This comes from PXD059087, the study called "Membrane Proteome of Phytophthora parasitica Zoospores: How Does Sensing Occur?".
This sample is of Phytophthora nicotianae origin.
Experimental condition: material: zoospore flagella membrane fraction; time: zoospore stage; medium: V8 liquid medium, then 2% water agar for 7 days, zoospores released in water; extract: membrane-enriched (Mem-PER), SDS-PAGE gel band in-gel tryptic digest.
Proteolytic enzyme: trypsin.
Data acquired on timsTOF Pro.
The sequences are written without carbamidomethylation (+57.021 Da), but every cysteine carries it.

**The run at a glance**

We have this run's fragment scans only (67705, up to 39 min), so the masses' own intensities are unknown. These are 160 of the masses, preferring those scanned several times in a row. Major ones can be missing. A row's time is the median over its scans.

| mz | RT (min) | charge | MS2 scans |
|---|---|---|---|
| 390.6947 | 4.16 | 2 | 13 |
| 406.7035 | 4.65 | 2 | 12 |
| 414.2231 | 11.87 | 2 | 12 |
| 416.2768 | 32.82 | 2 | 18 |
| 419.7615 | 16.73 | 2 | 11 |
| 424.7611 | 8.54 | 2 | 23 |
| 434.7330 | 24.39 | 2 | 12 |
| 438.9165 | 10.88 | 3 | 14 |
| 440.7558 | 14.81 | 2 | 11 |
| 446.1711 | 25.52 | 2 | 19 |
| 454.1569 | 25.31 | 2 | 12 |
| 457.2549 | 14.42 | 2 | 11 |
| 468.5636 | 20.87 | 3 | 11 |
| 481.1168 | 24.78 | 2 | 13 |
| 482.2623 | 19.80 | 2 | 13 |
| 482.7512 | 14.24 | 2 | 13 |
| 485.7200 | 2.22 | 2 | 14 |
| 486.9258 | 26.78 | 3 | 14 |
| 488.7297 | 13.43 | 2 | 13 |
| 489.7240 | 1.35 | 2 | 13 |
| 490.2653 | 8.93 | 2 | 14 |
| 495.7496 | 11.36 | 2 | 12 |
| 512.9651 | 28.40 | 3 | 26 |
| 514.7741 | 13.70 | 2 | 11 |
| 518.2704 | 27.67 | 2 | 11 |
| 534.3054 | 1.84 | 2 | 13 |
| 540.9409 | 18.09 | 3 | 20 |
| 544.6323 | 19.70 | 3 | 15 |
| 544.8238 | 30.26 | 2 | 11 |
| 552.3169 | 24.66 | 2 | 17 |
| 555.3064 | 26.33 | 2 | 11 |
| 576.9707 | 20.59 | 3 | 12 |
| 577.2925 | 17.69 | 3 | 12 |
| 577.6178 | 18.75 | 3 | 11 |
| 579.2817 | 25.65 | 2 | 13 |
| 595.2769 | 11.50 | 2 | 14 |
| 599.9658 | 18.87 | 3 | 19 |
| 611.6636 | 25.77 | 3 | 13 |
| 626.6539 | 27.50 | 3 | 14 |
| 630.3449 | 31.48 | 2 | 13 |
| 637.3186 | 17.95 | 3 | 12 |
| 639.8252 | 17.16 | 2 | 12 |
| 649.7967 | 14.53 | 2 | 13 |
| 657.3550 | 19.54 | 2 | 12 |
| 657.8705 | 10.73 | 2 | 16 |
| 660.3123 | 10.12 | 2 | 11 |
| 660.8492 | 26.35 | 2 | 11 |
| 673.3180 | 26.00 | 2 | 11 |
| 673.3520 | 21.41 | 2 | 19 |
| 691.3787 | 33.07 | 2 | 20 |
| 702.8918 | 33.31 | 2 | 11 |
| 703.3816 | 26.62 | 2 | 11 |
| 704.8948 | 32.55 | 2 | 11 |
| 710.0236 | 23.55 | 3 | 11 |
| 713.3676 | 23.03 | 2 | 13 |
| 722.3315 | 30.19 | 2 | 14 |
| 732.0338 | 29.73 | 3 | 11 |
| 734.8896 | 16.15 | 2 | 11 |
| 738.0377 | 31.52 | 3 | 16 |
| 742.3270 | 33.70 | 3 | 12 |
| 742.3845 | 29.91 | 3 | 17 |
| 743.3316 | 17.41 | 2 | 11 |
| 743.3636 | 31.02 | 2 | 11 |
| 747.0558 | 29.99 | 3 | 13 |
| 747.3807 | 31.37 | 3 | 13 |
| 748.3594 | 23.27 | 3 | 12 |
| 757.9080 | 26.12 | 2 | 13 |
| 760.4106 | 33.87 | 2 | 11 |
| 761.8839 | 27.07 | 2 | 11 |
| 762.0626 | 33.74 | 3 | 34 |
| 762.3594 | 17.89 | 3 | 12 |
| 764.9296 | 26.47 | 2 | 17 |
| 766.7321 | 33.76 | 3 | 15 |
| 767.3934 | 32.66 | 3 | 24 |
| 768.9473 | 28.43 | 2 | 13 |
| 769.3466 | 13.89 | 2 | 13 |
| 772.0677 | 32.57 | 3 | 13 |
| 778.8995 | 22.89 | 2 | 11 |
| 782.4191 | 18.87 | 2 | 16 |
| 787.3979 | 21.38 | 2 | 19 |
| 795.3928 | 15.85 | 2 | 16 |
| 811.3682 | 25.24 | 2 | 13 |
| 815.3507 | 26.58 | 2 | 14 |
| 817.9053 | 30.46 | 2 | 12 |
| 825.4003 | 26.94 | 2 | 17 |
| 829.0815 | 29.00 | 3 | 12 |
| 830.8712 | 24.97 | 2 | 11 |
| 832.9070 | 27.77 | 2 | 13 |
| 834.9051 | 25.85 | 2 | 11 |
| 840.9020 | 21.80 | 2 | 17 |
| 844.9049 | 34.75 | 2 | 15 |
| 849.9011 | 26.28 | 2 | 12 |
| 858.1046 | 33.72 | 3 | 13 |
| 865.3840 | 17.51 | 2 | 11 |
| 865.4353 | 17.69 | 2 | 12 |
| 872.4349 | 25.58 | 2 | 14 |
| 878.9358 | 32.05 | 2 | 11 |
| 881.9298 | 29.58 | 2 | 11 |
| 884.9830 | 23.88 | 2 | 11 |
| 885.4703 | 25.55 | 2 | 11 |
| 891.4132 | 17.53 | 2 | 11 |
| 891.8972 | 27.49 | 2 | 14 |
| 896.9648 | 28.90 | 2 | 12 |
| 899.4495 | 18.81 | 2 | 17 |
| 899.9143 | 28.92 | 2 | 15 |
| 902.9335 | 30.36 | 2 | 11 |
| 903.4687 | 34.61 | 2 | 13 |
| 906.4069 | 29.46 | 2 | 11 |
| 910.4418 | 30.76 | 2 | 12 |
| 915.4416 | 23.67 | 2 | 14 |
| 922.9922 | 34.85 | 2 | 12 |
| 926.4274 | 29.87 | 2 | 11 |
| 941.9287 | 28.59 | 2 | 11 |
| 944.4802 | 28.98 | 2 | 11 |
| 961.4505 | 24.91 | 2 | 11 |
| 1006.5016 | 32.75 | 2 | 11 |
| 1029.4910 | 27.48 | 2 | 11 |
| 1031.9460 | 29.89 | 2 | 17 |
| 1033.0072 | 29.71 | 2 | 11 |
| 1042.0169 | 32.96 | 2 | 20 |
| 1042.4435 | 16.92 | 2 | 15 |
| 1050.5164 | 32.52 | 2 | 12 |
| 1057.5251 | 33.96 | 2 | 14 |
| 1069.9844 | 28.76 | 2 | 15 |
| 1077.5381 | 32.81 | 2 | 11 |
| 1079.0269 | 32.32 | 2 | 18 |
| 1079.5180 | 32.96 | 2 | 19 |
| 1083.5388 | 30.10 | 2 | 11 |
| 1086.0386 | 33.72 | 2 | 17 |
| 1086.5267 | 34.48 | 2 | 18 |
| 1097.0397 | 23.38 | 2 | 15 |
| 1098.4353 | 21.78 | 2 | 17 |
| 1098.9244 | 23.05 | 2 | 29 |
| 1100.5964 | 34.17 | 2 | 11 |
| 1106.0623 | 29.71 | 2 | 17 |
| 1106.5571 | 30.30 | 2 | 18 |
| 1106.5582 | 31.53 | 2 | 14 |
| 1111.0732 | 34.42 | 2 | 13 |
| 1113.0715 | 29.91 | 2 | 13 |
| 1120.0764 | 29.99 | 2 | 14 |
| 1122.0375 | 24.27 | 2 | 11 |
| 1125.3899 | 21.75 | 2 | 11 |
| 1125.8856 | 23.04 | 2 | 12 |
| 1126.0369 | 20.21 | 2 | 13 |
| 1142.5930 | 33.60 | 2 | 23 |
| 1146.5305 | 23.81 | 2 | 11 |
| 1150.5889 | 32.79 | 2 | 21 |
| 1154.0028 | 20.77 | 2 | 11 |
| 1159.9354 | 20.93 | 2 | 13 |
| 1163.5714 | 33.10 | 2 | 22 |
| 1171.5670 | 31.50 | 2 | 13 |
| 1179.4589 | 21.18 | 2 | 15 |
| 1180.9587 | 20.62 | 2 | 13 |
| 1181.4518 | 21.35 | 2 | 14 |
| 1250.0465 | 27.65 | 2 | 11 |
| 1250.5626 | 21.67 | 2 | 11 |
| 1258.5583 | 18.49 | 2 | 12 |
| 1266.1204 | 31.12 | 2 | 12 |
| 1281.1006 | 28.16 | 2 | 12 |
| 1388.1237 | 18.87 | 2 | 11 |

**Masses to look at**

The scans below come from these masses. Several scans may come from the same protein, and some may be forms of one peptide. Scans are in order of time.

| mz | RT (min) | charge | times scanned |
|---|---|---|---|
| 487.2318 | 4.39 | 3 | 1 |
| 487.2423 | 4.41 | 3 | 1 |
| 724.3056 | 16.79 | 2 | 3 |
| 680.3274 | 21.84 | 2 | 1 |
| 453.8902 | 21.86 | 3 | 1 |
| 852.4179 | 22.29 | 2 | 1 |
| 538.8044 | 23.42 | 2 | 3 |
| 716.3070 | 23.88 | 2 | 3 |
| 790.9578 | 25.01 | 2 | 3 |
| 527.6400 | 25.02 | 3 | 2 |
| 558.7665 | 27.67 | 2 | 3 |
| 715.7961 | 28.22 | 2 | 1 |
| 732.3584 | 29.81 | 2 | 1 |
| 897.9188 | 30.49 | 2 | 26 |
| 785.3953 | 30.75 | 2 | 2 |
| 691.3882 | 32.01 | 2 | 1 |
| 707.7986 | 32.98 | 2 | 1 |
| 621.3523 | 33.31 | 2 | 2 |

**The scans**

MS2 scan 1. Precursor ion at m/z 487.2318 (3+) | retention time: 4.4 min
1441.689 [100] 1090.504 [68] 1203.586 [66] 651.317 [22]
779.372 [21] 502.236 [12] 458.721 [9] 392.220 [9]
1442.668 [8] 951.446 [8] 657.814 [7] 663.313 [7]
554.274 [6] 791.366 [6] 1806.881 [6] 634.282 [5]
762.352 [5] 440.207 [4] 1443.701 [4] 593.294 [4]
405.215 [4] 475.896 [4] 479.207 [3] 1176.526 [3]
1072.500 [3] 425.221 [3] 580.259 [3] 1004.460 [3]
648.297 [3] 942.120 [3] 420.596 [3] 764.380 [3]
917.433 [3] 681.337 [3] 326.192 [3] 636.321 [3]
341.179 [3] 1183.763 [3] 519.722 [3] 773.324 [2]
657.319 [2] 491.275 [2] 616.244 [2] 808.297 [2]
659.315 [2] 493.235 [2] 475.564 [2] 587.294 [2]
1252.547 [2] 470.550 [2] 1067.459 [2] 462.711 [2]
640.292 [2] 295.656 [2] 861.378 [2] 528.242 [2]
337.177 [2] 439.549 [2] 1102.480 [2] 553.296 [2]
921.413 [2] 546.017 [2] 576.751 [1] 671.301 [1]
Peak annotations: 392.22 = y4+ | 651.32 = y6+ | 779.37 = y7+ | 458.72 = y8++ | 502.24 = y9++ | 1090.50 = y10+ | 1203.59 = y11+ | 681.34 = b6+ | 634.28 = y6-NH3+ | 762.35 = y7-NH3+ | 493.24 = y9-H2O++ | 1072.50 = y10-H2O+ | 593.29 = y11-H2O++ | 657.32 = y12-H2O++ | 657.81 = y12-NH3++ | 648.30 = b12-H2O++
Likeliest peptide: QQLSSHQCVGSTK - 0.90

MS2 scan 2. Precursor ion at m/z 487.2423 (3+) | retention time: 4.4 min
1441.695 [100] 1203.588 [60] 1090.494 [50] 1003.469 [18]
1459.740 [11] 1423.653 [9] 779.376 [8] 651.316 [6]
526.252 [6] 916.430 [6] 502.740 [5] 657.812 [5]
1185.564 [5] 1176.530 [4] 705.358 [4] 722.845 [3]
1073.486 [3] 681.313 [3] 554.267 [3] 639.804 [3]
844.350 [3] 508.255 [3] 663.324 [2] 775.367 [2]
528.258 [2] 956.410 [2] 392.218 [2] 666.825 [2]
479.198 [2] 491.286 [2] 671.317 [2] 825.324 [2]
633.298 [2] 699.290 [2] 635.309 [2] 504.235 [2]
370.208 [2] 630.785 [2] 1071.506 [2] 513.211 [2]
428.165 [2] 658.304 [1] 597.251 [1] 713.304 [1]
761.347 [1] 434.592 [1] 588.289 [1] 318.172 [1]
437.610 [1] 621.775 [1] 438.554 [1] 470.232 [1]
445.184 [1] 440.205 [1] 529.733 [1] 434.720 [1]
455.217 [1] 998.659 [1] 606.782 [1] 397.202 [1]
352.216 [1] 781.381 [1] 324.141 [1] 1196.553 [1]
The same precursor as scan 1 and at about the same time. The peaks in common include that scan's y4+, y6+, y7+, y10+ and y11+.
Peak annotations: 392.22 = y4+ | 491.29 = y5+ | 651.32 = y6+ | 779.38 = y7+ | 916.43 = y8+ | 1003.47 = y9+ | 1090.49 = y10+ | 1203.59 = y11+ | 370.21 = b3+ | 606.78 = b11++ | 318.17 = y3-NH3+ | 633.30 = y6-H2O+ | 1073.49 = y10-NH3+ | 1185.56 = y11-H2O+ | 657.81 = y12-NH3++ | 663.32 = b6-H2O+ | 554.27 = b10-H2O++
Likeliest peptide: QQLSSHQCVGSTK - 0.99

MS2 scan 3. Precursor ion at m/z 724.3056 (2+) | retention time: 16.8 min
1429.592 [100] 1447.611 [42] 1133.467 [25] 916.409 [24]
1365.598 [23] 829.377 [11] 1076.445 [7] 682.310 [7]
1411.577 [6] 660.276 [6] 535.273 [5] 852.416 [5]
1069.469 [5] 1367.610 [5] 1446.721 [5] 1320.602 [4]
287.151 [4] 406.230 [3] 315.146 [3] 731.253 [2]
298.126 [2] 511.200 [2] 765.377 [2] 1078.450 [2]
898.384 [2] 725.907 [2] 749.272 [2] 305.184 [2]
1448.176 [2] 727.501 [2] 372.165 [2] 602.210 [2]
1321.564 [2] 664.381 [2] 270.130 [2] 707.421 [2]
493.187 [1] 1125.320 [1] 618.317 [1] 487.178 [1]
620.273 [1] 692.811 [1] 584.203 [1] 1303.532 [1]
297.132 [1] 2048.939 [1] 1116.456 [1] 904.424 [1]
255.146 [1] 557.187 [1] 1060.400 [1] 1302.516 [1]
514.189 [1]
Peak annotations: 305.18 = y3+ | 406.23 = y4+ | 535.27 = y5+ | 682.31 = y6+ | 829.38 = y7+ | 916.41 = y8+ | 1076.45 = y9+ | 1133.47 = y10+ | 660.28 = y11++ | 315.15 = b2+ | 372.17 = b3+ | 765.38 = y7-CH4SO+ | 852.42 = y8-CH4SO+ | 1069.47 = y10-CH4SO+ | 1302.52 = y11-NH3+ | 297.13 = b2-H2O+ | 514.19 = b4-H2O+ | 602.21 = b5-NH3+ | 749.27 = b6-NH3+ | 287.15 = a2+ | 1447.61 = parent+
Likeliest peptide: QWGCSFM[Oxidation]ETSAK - 0.99

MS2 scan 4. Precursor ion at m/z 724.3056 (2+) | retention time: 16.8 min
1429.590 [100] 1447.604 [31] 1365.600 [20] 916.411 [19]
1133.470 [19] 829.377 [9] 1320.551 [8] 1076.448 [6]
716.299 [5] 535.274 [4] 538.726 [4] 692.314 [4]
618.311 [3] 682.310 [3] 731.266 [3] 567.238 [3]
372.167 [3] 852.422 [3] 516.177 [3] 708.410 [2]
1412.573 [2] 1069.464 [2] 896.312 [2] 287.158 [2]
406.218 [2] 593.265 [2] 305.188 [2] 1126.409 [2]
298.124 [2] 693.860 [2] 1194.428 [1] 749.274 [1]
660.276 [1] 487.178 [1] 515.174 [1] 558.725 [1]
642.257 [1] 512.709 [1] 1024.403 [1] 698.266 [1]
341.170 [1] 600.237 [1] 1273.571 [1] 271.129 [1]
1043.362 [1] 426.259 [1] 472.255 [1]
Same precursor as scan 3 and at about the same time. The peaks in common include that scan's y3+, y5+, y6+, y7+, y8+, y9+, y10+ and y11++.
Peak annotations: 305.19 = y3+ | 535.27 = y5+ | 682.31 = y6+ | 829.38 = y7+ | 916.41 = y8+ | 1076.45 = y9+ | 538.73 = y9++ | 1133.47 = y10+ | 567.24 = y10++ | 660.28 = y11++ | 372.17 = b3+ | 618.31 = y6-CH4SO+ | 1069.46 = y10-CH4SO+ | 558.73 = y10-NH3++ | 298.12 = b2-NH3+ | 515.17 = b4-NH3+ | 749.27 = b6-NH3+ | 896.31 = b7-NH3+ | 1126.41 = b9-NH3+ | 1447.60 = parent+
Likeliest peptide: QWGCSFM[Oxidation]ETSAK - 0.99

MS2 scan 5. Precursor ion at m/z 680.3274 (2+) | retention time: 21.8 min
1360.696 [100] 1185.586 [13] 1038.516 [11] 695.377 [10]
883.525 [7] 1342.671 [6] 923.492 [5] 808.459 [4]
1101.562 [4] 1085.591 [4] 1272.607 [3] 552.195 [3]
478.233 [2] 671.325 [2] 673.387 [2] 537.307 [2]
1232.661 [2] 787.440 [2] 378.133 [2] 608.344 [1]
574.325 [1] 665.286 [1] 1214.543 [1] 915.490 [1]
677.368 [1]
Peak annotations: 537.31 = y4+ | 608.34 = y5+ | 695.38 = y6+ | 808.46 = y7+ | 923.49 = y8+ | 1038.52 = y9+ | 1185.59 = y10+ | 1272.61 = y11+ | 552.20 = b5+ | 665.29 = b6+ | 677.37 = y6-H2O+ | 671.33 = parent-H2O++ | 378.13 = FDD internal
Likeliest peptide: SSFDDISAFKDK - 0.99
Likely interfering peptide: KFSDPIVQADIK (2+, m/z 680.88): 478.23 = b4+ | 574.33 = y5+ | 787.44 = b7+ | 883.53 = y8+ | 1085.59 = y10+ | 1101.56 = b10+ | 1232.66 = y11+

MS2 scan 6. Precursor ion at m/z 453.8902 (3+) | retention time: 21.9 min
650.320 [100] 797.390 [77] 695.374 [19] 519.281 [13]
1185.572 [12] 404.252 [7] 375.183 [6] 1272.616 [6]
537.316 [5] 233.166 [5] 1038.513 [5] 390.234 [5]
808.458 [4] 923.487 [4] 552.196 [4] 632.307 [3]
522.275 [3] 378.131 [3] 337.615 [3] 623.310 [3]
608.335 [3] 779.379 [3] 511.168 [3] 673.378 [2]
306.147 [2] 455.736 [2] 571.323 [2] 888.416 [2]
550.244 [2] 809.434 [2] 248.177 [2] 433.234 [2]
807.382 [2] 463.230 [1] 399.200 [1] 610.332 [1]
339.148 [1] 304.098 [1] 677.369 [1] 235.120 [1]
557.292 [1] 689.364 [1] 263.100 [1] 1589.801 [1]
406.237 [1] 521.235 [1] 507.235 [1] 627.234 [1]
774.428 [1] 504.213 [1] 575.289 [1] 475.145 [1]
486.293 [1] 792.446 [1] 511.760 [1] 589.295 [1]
Same neutral mass as scan 5, in a different charge state and at about the same time. The peaks in common include that scan's b5+, y5+, y6+, y7+, y8+, y9+, y10+ and y11+.
Peak annotations: 390.23 = y3+ | 608.34 = y5+ | 695.37 = y6+ | 808.46 = y7+ | 923.49 = y8+ | 1038.51 = y9+ | 1185.57 = y10+ | 1272.62 = y11+ | 552.20 = b5+ | 677.37 = y6-H2O+
Likeliest peptide: SSFDDISAFKDK - 0.99

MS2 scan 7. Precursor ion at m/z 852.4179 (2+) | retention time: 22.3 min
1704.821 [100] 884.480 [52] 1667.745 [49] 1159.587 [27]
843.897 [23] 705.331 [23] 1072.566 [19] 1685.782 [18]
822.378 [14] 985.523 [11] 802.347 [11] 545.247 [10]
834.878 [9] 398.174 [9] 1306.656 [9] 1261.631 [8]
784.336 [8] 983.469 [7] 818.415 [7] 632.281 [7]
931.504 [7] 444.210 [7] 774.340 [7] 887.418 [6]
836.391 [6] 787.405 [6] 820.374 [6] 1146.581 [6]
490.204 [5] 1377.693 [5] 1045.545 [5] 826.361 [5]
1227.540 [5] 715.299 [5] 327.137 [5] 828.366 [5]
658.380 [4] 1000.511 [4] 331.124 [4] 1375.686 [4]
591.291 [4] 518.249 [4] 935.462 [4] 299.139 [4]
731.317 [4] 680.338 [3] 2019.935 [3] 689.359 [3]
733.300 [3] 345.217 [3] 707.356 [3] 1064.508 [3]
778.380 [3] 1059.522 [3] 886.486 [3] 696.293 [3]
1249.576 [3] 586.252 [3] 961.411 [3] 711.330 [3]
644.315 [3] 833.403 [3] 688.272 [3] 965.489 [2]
Peak annotations: 345.22 = y3+ | 658.38 = y6+ | 787.41 = y7+ | 884.48 = y8+ | 985.52 = y9+ | 1072.57 = y10+ | 1159.59 = y11+ | 1306.66 = y12+ | 1377.69 = y13+ | 689.36 = y13++ | 327.14 = b2+ | 398.17 = b3+ | 545.25 = b4+ | 632.28 = b5+ | 820.37 = b7+ | 680.34 = y13-H2O++ | 802.35 = b7-H2O+ | 299.14 = a2+ | 843.90 = parent-NH3++
Likeliest peptide: YYAFSSTPEP[Oxidation]TVTPK - 0.65; other - 0.35

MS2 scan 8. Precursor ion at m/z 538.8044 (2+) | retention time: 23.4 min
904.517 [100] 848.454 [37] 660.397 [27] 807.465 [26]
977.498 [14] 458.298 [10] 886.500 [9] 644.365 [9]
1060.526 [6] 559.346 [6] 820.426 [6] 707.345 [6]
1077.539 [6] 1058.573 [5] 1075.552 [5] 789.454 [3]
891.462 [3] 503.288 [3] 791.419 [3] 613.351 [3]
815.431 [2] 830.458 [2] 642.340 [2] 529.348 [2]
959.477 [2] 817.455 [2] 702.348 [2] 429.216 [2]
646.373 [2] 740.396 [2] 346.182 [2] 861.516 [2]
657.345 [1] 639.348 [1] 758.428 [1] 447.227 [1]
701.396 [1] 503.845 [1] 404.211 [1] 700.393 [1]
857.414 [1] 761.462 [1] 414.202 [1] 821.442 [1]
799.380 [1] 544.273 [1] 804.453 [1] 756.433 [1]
Peak annotations: 458.30 = y4+ | 559.35 = y5+ | 660.40 = y6+ | 807.47 = y7+ | 904.52 = y8+ | 503.29 = y9++ | 789.45 = y7-H2O+ | 886.50 = y8-H2O+ | 447.23 = TPFT internal
Likeliest peptide: ATPFTTPLTK - 0.99

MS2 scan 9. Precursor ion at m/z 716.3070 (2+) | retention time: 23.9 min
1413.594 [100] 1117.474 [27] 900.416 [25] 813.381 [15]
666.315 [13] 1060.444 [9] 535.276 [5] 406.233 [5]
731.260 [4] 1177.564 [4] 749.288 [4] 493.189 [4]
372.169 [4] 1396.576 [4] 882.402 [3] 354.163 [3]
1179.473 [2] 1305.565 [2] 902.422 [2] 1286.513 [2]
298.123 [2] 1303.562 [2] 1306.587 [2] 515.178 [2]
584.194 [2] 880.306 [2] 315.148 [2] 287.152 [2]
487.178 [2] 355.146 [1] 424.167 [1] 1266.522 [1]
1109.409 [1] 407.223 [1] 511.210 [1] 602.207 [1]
Against scan 3, this peptide measures about 16.00 Da lighter. Shared peaks include that scan's b2+, b3+, y4+ and y5+. Shifted by that mass: that scan's y6+ to 666.32, y7+ to 813.38, y8+ to 900.42, y9+ to 1060.44, y10+ to 1117.47.
Peak annotations: 406.23 = y4+ | 535.28 = y5+ | 666.32 = y6+ | 813.38 = y7+ | 900.42 = y8+ | 1060.44 = y9+ | 1117.47 = y10+ | 1303.56 = y11+ | 315.15 = b2+ | 372.17 = b3+ | 882.40 = y8-H2O+ | 1286.51 = y11-NH3+ | 298.12 = b2-NH3+ | 354.16 = b3-H2O+ | 355.15 = b3-NH3+ | 515.18 = b4-NH3+ | 602.21 = b5-NH3+ | 749.29 = b6-NH3+ | 880.31 = b7-NH3+ | 1109.41 = b9-H2O+ | 287.15 = a2+
Likeliest peptide: QWGCSFMETSAK - 0.99

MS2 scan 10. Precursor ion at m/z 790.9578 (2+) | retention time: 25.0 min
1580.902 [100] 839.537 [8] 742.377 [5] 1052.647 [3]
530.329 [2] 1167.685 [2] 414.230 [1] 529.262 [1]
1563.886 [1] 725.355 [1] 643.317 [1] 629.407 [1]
Peak annotations: 530.33 = y5+ | 629.41 = y6+ | 839.54 = y8+ | 1052.65 = y10+ | 1167.69 = y11+ | 414.23 = b4+ | 529.26 = b5+ | 643.32 = b6+ | 742.38 = b7+ | 725.36 = b7-NH3+ | 1580.90 = parent+
Likeliest peptide: AKDVDNVPIVLVGNK - 0.90

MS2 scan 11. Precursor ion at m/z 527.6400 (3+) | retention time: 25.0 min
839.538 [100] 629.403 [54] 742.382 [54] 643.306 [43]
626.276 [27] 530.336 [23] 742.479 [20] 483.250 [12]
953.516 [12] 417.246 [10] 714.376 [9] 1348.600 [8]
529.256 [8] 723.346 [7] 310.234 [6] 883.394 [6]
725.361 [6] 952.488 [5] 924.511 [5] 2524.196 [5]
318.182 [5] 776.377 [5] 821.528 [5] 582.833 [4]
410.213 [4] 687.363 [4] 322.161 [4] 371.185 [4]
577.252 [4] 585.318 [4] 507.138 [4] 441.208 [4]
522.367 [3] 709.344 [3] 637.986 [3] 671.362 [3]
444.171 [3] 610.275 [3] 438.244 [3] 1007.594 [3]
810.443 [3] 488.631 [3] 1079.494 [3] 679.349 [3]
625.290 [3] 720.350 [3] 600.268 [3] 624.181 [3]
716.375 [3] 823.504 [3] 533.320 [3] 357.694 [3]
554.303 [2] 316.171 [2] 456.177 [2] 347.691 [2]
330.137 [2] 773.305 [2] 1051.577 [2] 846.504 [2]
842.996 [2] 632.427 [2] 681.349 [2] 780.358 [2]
The same neutral mass as scan 10, in a different charge state and at about the same time. The peaks in common include that scan's b5+, b6+, b7+, y5+, y6+ and y8+.
Peak annotations: 318.18 = y3+ | 417.25 = y4+ | 530.34 = y5+ | 629.40 = y6+ | 742.48 = y7+ | 839.54 = y8+ | 529.26 = b5+ | 643.31 = b6+ | 322.16 = b6++ | 742.38 = b7+ | 1051.58 = b10+ | 582.83 = b11++ | 625.29 = b6-H2O+ | 626.28 = b6-NH3+ | 714.38 = a7+ | 444.17 = DVDN internal | 522.37 = PIVLV internal
Likeliest peptide: AKDVDNVPIVLVGNK - 0.99

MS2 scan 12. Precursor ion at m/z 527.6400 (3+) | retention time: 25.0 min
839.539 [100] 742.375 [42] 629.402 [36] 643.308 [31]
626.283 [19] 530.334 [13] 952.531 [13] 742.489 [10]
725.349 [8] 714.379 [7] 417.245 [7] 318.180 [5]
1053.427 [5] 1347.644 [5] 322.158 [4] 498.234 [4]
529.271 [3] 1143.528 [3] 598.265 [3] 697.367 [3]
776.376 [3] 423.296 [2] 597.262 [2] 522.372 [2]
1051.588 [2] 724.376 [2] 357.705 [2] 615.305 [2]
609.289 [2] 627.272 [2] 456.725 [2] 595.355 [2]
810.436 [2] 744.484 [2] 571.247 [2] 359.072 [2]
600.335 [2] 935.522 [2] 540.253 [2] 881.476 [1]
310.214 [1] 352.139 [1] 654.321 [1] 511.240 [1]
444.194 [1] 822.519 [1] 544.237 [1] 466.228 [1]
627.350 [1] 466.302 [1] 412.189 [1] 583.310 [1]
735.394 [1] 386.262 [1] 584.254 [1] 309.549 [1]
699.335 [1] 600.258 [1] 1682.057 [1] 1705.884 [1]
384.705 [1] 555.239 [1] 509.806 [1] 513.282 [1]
The same precursor as scan 11 and at about the same time. The peaks in common include scan 11's b7+, b10+, y3+, y4+, y5+, y6+, y7+ and y8+.
Peak annotations: 318.18 = y3+ | 417.25 = y4+ | 530.33 = y5+ | 629.40 = y6+ | 742.49 = y7+ | 839.54 = y8+ | 529.27 = b5+ | 643.31 = b6+ | 322.16 = b6++ | 742.38 = b7+ | 952.53 = b9+ | 1051.59 = b10+ | 822.52 = y8-NH3+ | 626.28 = b6-NH3+ | 724.38 = b7-H2O+ | 725.35 = b7-NH3+ | 714.38 = a7+ | 310.21 = VPI internal | 423.30 = PIVL internal | 522.37 = PIVLV internal
Likeliest peptide: AKDVDNVPIVLVGNK - 0.99

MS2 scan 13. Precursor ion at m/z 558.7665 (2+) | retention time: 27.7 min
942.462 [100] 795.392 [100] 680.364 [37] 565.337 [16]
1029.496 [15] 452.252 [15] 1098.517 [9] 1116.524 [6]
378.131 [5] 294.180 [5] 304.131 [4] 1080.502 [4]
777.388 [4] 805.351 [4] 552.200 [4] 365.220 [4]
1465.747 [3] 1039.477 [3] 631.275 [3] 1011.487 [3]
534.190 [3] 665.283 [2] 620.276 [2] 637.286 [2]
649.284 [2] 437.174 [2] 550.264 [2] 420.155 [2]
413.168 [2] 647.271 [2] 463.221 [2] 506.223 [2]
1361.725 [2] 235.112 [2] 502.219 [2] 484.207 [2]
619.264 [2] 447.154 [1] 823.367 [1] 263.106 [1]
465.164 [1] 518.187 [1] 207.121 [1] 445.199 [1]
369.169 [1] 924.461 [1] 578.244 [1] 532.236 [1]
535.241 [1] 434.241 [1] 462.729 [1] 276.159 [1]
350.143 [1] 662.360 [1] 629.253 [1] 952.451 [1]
Against scan 5, this peptide measures about 243.12 Da lighter. Shared peaks include scan 5's b5+ and b6+. Moved by the same mass: that scan's y4+ to 294.18 (y2+ here), y5+ to 365.22 (y3+ here), y6+ to 452.25 (y4+ here), y7+ to 565.34 (y5+ here), y8+ to 680.36 (y6+ here).
Peak annotations: 294.18 = y2+ | 365.22 = y3+ | 452.25 = y4+ | 565.34 = y5+ | 680.36 = y6+ | 795.39 = y7+ | 942.46 = y8+ | 1029.50 = y9+ | 552.20 = b5+ | 665.28 = b6+ | 434.24 = y4-H2O+ | 662.36 = y6-H2O+ | 777.39 = y7-H2O+ | 462.73 = y8-H2O++ | 463.22 = y8-NH3++ | 1011.49 = y9-H2O+ | 304.13 = b3-H2O+ | 534.19 = b5-H2O+ | 647.27 = b6-H2O+ | 637.29 = a6+ | 1116.52 = parent+ | 263.11 = FD internal | 378.13 = FDD internal | 465.16 = SFDD internal
Likeliest peptide: SSFDDISAFK - 0.99

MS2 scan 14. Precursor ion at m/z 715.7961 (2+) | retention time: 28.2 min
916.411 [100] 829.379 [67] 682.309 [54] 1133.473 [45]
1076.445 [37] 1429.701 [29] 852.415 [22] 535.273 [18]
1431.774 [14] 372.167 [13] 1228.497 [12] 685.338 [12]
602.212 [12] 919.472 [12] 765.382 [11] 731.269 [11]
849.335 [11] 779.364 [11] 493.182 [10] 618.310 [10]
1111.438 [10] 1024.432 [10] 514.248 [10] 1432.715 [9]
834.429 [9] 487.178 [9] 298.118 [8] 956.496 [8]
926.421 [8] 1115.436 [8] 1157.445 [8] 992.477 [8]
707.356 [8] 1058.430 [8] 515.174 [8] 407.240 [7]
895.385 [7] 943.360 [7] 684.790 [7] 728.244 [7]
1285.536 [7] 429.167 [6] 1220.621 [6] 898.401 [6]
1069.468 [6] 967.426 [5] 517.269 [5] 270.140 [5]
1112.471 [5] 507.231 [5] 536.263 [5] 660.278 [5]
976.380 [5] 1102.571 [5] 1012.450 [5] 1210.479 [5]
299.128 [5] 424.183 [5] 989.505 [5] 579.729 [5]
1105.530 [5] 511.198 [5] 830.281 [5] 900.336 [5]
Relative to scan 3, the neutral mass is about 17.02 Da lighter. The peaks in common include that scan's y5+, y6+, y7+, y8+, y9+, y10+ and y11++.
Peak annotations: 535.27 = y5+ | 682.31 = y6+ | 829.38 = y7+ | 916.41 = y8+ | 1076.45 = y9+ | 1133.47 = y10+ | 660.28 = y11++ | 298.12 = b2+ | 515.17 = b4+ | 602.21 = b5+ | 517.27 = y5-H2O+ | 618.31 = y6-CH4SO+ | 765.38 = y7-CH4SO+ | 852.42 = y8-CH4SO+ | 898.40 = y8-H2O+ | 1012.45 = y9-CH4SO+ | 1058.43 = y9-H2O+ | 1069.47 = y10-CH4SO+ | 731.27 = b6-H2O+ | 487.18 = a4+
Likeliest peptide: [Gln->pyro-Glu]-QWGCSFM[Oxidation]ETSAK - 0.99

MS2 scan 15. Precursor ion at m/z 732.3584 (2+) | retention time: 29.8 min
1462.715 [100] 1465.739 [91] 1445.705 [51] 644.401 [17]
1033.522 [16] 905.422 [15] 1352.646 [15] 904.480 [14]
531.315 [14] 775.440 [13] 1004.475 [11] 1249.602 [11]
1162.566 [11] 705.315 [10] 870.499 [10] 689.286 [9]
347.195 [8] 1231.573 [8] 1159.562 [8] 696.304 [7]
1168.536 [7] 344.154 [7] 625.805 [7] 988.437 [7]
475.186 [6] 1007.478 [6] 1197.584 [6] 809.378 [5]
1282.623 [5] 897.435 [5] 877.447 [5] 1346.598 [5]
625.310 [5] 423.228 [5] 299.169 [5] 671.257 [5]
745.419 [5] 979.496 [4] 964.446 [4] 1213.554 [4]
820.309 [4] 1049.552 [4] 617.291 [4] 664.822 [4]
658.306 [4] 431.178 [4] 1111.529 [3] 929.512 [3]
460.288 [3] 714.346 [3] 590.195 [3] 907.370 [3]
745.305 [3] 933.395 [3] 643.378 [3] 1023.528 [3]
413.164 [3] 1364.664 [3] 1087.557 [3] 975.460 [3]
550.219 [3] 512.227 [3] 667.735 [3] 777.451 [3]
Peak annotations: 347.20 = y3+ | 531.32 = y5+ | 644.40 = y6+ | 775.44 = y7+ | 904.48 = y8+ | 1033.52 = y9+ | 1162.57 = y10+ | 1249.60 = y11+ | 625.31 = y11++ | 431.18 = b4+ | 820.31 = b7+ | 933.40 = b8+ | 1231.57 = y11-H2O+ | 1346.60 = y12-H2O+ | 413.16 = b4-H2O+ | 671.26 = b6-H2O+
Likeliest peptide: VDSEEEMLALAEK - 0.99

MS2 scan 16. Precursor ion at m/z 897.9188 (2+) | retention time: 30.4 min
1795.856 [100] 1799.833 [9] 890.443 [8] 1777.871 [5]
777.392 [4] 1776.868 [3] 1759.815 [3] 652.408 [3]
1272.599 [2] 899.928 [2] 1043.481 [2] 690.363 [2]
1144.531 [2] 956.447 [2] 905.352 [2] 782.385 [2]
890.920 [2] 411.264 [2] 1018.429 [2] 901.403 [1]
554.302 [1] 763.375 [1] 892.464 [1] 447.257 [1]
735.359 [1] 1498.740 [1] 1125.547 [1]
Peak annotations: none made
Likeliest peptide: unknown

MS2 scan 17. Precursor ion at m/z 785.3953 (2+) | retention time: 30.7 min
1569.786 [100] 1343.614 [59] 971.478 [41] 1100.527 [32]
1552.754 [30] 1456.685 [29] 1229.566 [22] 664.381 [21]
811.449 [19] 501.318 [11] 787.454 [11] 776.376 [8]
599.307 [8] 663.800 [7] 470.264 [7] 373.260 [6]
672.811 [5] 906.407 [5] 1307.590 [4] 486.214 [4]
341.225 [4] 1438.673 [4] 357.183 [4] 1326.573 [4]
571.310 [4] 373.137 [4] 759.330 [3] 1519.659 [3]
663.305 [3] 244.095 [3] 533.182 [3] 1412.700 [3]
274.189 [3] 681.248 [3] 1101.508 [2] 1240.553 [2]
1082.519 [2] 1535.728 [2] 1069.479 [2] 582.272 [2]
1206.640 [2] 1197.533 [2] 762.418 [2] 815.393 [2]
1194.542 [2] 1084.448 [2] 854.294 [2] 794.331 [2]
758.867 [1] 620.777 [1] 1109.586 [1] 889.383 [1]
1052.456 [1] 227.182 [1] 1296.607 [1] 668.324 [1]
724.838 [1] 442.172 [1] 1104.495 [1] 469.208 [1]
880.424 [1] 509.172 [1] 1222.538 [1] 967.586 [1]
Peak annotations: 274.19 = y2+ | 373.26 = y3+ | 501.32 = y4+ | 664.38 = y5+ | 811.45 = y6+ | 971.48 = y7+ | 1100.53 = y8+ | 1229.57 = y9+ | 1343.61 = y10+ | 1456.69 = y11+ | 341.23 = b3+ | 470.26 = b4+ | 599.31 = b5+ | 759.33 = b6+ | 906.41 = b7+ | 1069.48 = b8+ | 1197.53 = b9+ | 1296.61 = b10+ | 1082.52 = y8-H2O+ | 1326.57 = y10-NH3+ | 663.31 = y10-H2O++ | 663.80 = y10-NH3++ | 1438.67 = y11-H2O+ | 582.27 = b5-NH3+ | 889.38 = b7-NH3+ | 1052.46 = b8-NH3+ | 571.31 = a5+ | 1569.79 = parent+ | 244.10 = NE internal | 373.14 = NEE internal
Likeliest peptide: ILNEECFYQVVR - 0.99

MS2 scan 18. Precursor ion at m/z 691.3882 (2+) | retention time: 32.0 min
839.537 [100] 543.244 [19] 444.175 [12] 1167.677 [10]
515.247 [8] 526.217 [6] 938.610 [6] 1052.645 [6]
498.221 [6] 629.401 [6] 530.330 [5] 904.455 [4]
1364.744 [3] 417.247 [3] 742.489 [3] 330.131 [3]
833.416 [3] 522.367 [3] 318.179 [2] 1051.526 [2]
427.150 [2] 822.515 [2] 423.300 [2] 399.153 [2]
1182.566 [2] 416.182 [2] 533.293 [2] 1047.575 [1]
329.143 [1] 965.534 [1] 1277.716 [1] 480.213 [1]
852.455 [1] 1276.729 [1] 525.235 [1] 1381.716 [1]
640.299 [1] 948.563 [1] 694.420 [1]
Relative to scan 11, this peptide measures about 199.14 Da lighter. Shared peaks include scan 11's y3+, y4+, y5+, y6+, y7+ and y8+. Shifted by that mass: that scan's b6+ to 444.18 (b4+ here), b7+ to 543.24 (b5+ here), b10+ to 852.46 (b8+ here).
Peak annotations: 318.18 = y3+ | 417.25 = y4+ | 530.33 = y5+ | 629.40 = y6+ | 742.49 = y7+ | 839.54 = y8+ | 938.61 = y9+ | 1052.65 = y10+ | 1167.68 = y11+ | 330.13 = b3+ | 444.18 = b4+ | 543.24 = b5+ | 640.30 = b6+ | 852.46 = b8+ | 965.53 = b9+ | 822.52 = y8-NH3+ | 427.15 = b4-NH3+ | 525.24 = b5-H2O+ | 526.22 = b5-NH3+ | 1047.58 = b10-NH3+ | 416.18 = a4+ | 515.25 = a5+ | 423.30 = PIVL internal | 522.37 = PIVLV internal
Likeliest peptide: DVDNVPIVLVGNK - 0.99
Likely interfering peptide: SNMFANWGDITK (2+, m/z 692.32): 533.29 = y5+ | 833.42 = y7+ | 904.46 = y8+ | 1051.53 = y9+ | 1182.57 = y10+

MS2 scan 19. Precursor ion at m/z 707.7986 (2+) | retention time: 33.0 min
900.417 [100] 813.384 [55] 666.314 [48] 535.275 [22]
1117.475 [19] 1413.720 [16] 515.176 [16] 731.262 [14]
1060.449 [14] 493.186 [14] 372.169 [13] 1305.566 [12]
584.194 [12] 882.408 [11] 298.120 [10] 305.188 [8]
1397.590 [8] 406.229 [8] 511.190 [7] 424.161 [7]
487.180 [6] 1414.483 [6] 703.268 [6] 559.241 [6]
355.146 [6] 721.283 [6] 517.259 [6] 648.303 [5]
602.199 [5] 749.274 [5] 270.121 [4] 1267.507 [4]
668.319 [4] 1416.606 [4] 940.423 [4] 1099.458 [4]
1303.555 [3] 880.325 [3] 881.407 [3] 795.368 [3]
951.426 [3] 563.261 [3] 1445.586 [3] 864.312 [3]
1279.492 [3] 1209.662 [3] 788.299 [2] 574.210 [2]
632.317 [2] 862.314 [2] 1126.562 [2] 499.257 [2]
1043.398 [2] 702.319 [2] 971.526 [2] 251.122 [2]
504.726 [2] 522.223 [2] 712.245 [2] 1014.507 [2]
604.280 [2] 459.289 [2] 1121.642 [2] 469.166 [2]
Against scan 14, the neutral mass is about 16.00 Da lighter. Recurring here: that scan's b2+, b4+, b5+ and y5+. Moved by the same mass: scan 14's y6+ to 666.31, y7+ to 813.38, y8+ to 900.42, y9+ to 1060.45, y10+ to 1117.48.
Peak annotations: 305.19 = y3+ | 406.23 = y4+ | 535.28 = y5+ | 666.31 = y6+ | 813.38 = y7+ | 900.42 = y8+ | 1060.45 = y9+ | 1117.48 = y10+ | 559.24 = y10++ | 1303.56 = y11+ | 298.12 = b2+ | 355.15 = b3+ | 515.18 = b4+ | 602.20 = b5+ | 749.27 = b6+ | 880.33 = b7+ | 517.26 = y5-H2O+ | 648.30 = y6-H2O+ | 795.37 = y7-H2O+ | 882.41 = y8-H2O+ | 522.22 = y9-NH3++ | 1099.46 = y10-H2O+ | 584.19 = b5-H2O+ | 731.26 = b6-H2O+ | 862.31 = b7-H2O+ | 270.12 = a2+ | 487.18 = a4+ | 574.21 = a5+ | 721.28 = a6+
Likeliest peptide: [Gln->pyro-Glu]-QWGCSFMETSAK - 0.99

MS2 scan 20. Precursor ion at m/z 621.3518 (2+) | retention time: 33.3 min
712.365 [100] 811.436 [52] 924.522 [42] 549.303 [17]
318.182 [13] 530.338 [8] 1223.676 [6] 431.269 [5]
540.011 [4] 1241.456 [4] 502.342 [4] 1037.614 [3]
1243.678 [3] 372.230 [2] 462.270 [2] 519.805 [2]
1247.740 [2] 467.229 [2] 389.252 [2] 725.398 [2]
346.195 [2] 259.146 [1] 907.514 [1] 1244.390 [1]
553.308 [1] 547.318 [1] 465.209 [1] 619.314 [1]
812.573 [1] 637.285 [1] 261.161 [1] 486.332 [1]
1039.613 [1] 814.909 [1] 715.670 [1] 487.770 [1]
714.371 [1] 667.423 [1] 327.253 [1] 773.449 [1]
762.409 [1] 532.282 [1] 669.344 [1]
Peak annotations: 462.27 = y4+ | 549.30 = y5+ | 712.37 = y6+ | 811.44 = y7+ | 924.52 = y8+ | 1037.61 = y9+ | 318.18 = b3+ | 431.27 = b4+ | 530.34 = b5+ | 532.28 = y5-NH3+ | 502.34 = a5+ | 261.16 = FL internal
Likeliest peptide: GFLLVYSVTSR - 0.99

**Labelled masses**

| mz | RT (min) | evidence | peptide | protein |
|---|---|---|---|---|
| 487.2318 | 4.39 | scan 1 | QQLSSHQCVGSTK | Uncharacterized protein (A0A0W8CW84) |
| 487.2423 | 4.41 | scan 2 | QQLSSHQCVGSTK | Uncharacterized protein (A0A0W8CW84) |
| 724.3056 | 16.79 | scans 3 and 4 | QWGCSFM[Oxidation]ETSAK | Ras protein 1 (W2MSC6) |
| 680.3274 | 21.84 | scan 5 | SSFDDISAFKDK | Ras protein 1 (W2MSC6) |
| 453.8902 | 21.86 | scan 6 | SSFDDISAFKDK | Ras protein 1 (W2MSC6) |
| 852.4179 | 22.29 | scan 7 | YYAFSSTPEP[Oxidation]TVTPK (uncertain) | Uncharacterized protein (A0A0W8CW84), if the peptide is right |
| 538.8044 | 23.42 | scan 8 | ATPFTTPLTK | Uncharacterized protein (A0A0W8CW84) |
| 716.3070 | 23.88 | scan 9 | QWGCSFMETSAK | Ras protein 1 (W2MSC6) |
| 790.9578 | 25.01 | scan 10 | AKDVDNVPIVLVGNK | Ras protein 1 (W2MSC6) |
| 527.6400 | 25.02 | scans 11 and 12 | AKDVDNVPIVLVGNK | Ras protein 1 (W2MSC6) |
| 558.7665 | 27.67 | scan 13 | SSFDDISAFK | Ras protein 1 (W2MSC6) |
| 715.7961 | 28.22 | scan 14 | [Gln->pyro-Glu]-QWGCSFM[Oxidation]ETSAK | Ras protein 1 (W2MSC6) |
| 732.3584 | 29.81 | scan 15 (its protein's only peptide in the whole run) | VDSEEEMLALAEK | peptidyl-tRNA hydrolase (W2K7I9) (rests on one peptide) |
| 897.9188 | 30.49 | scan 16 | unassigned | - |
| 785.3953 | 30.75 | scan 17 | ILNEECFYQVVR | Ras protein 1 (W2MSC6) |
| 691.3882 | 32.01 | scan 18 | DVDNVPIVLVGNK | Ras protein 1 (W2MSC6) |
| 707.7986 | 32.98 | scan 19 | [Gln->pyro-Glu]-QWGCSFMETSAK | Ras protein 1 (W2MSC6) |
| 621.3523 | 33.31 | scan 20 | GFLLVYSVTSR | Ras protein 1 (W2MSC6) |

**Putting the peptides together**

- Scans 1, 2 and 8: 2 peptides of Uncharacterized protein (AM587_10004340, A0A0W8CW84). These scans cover residues 2912-2934 of its 3014 residues. Scan 7 may belong here too.
- Scans 3, 4, 5, 6, 9, 10, 11, 12, 13, 14, 17, 18, 19 and 20: 7 peptides of Ras protein 1 (AM587_10017092, W2MSC6). These scans cover residues 80-102, 106-120, 140-151 and 154-165 of its 196 residues.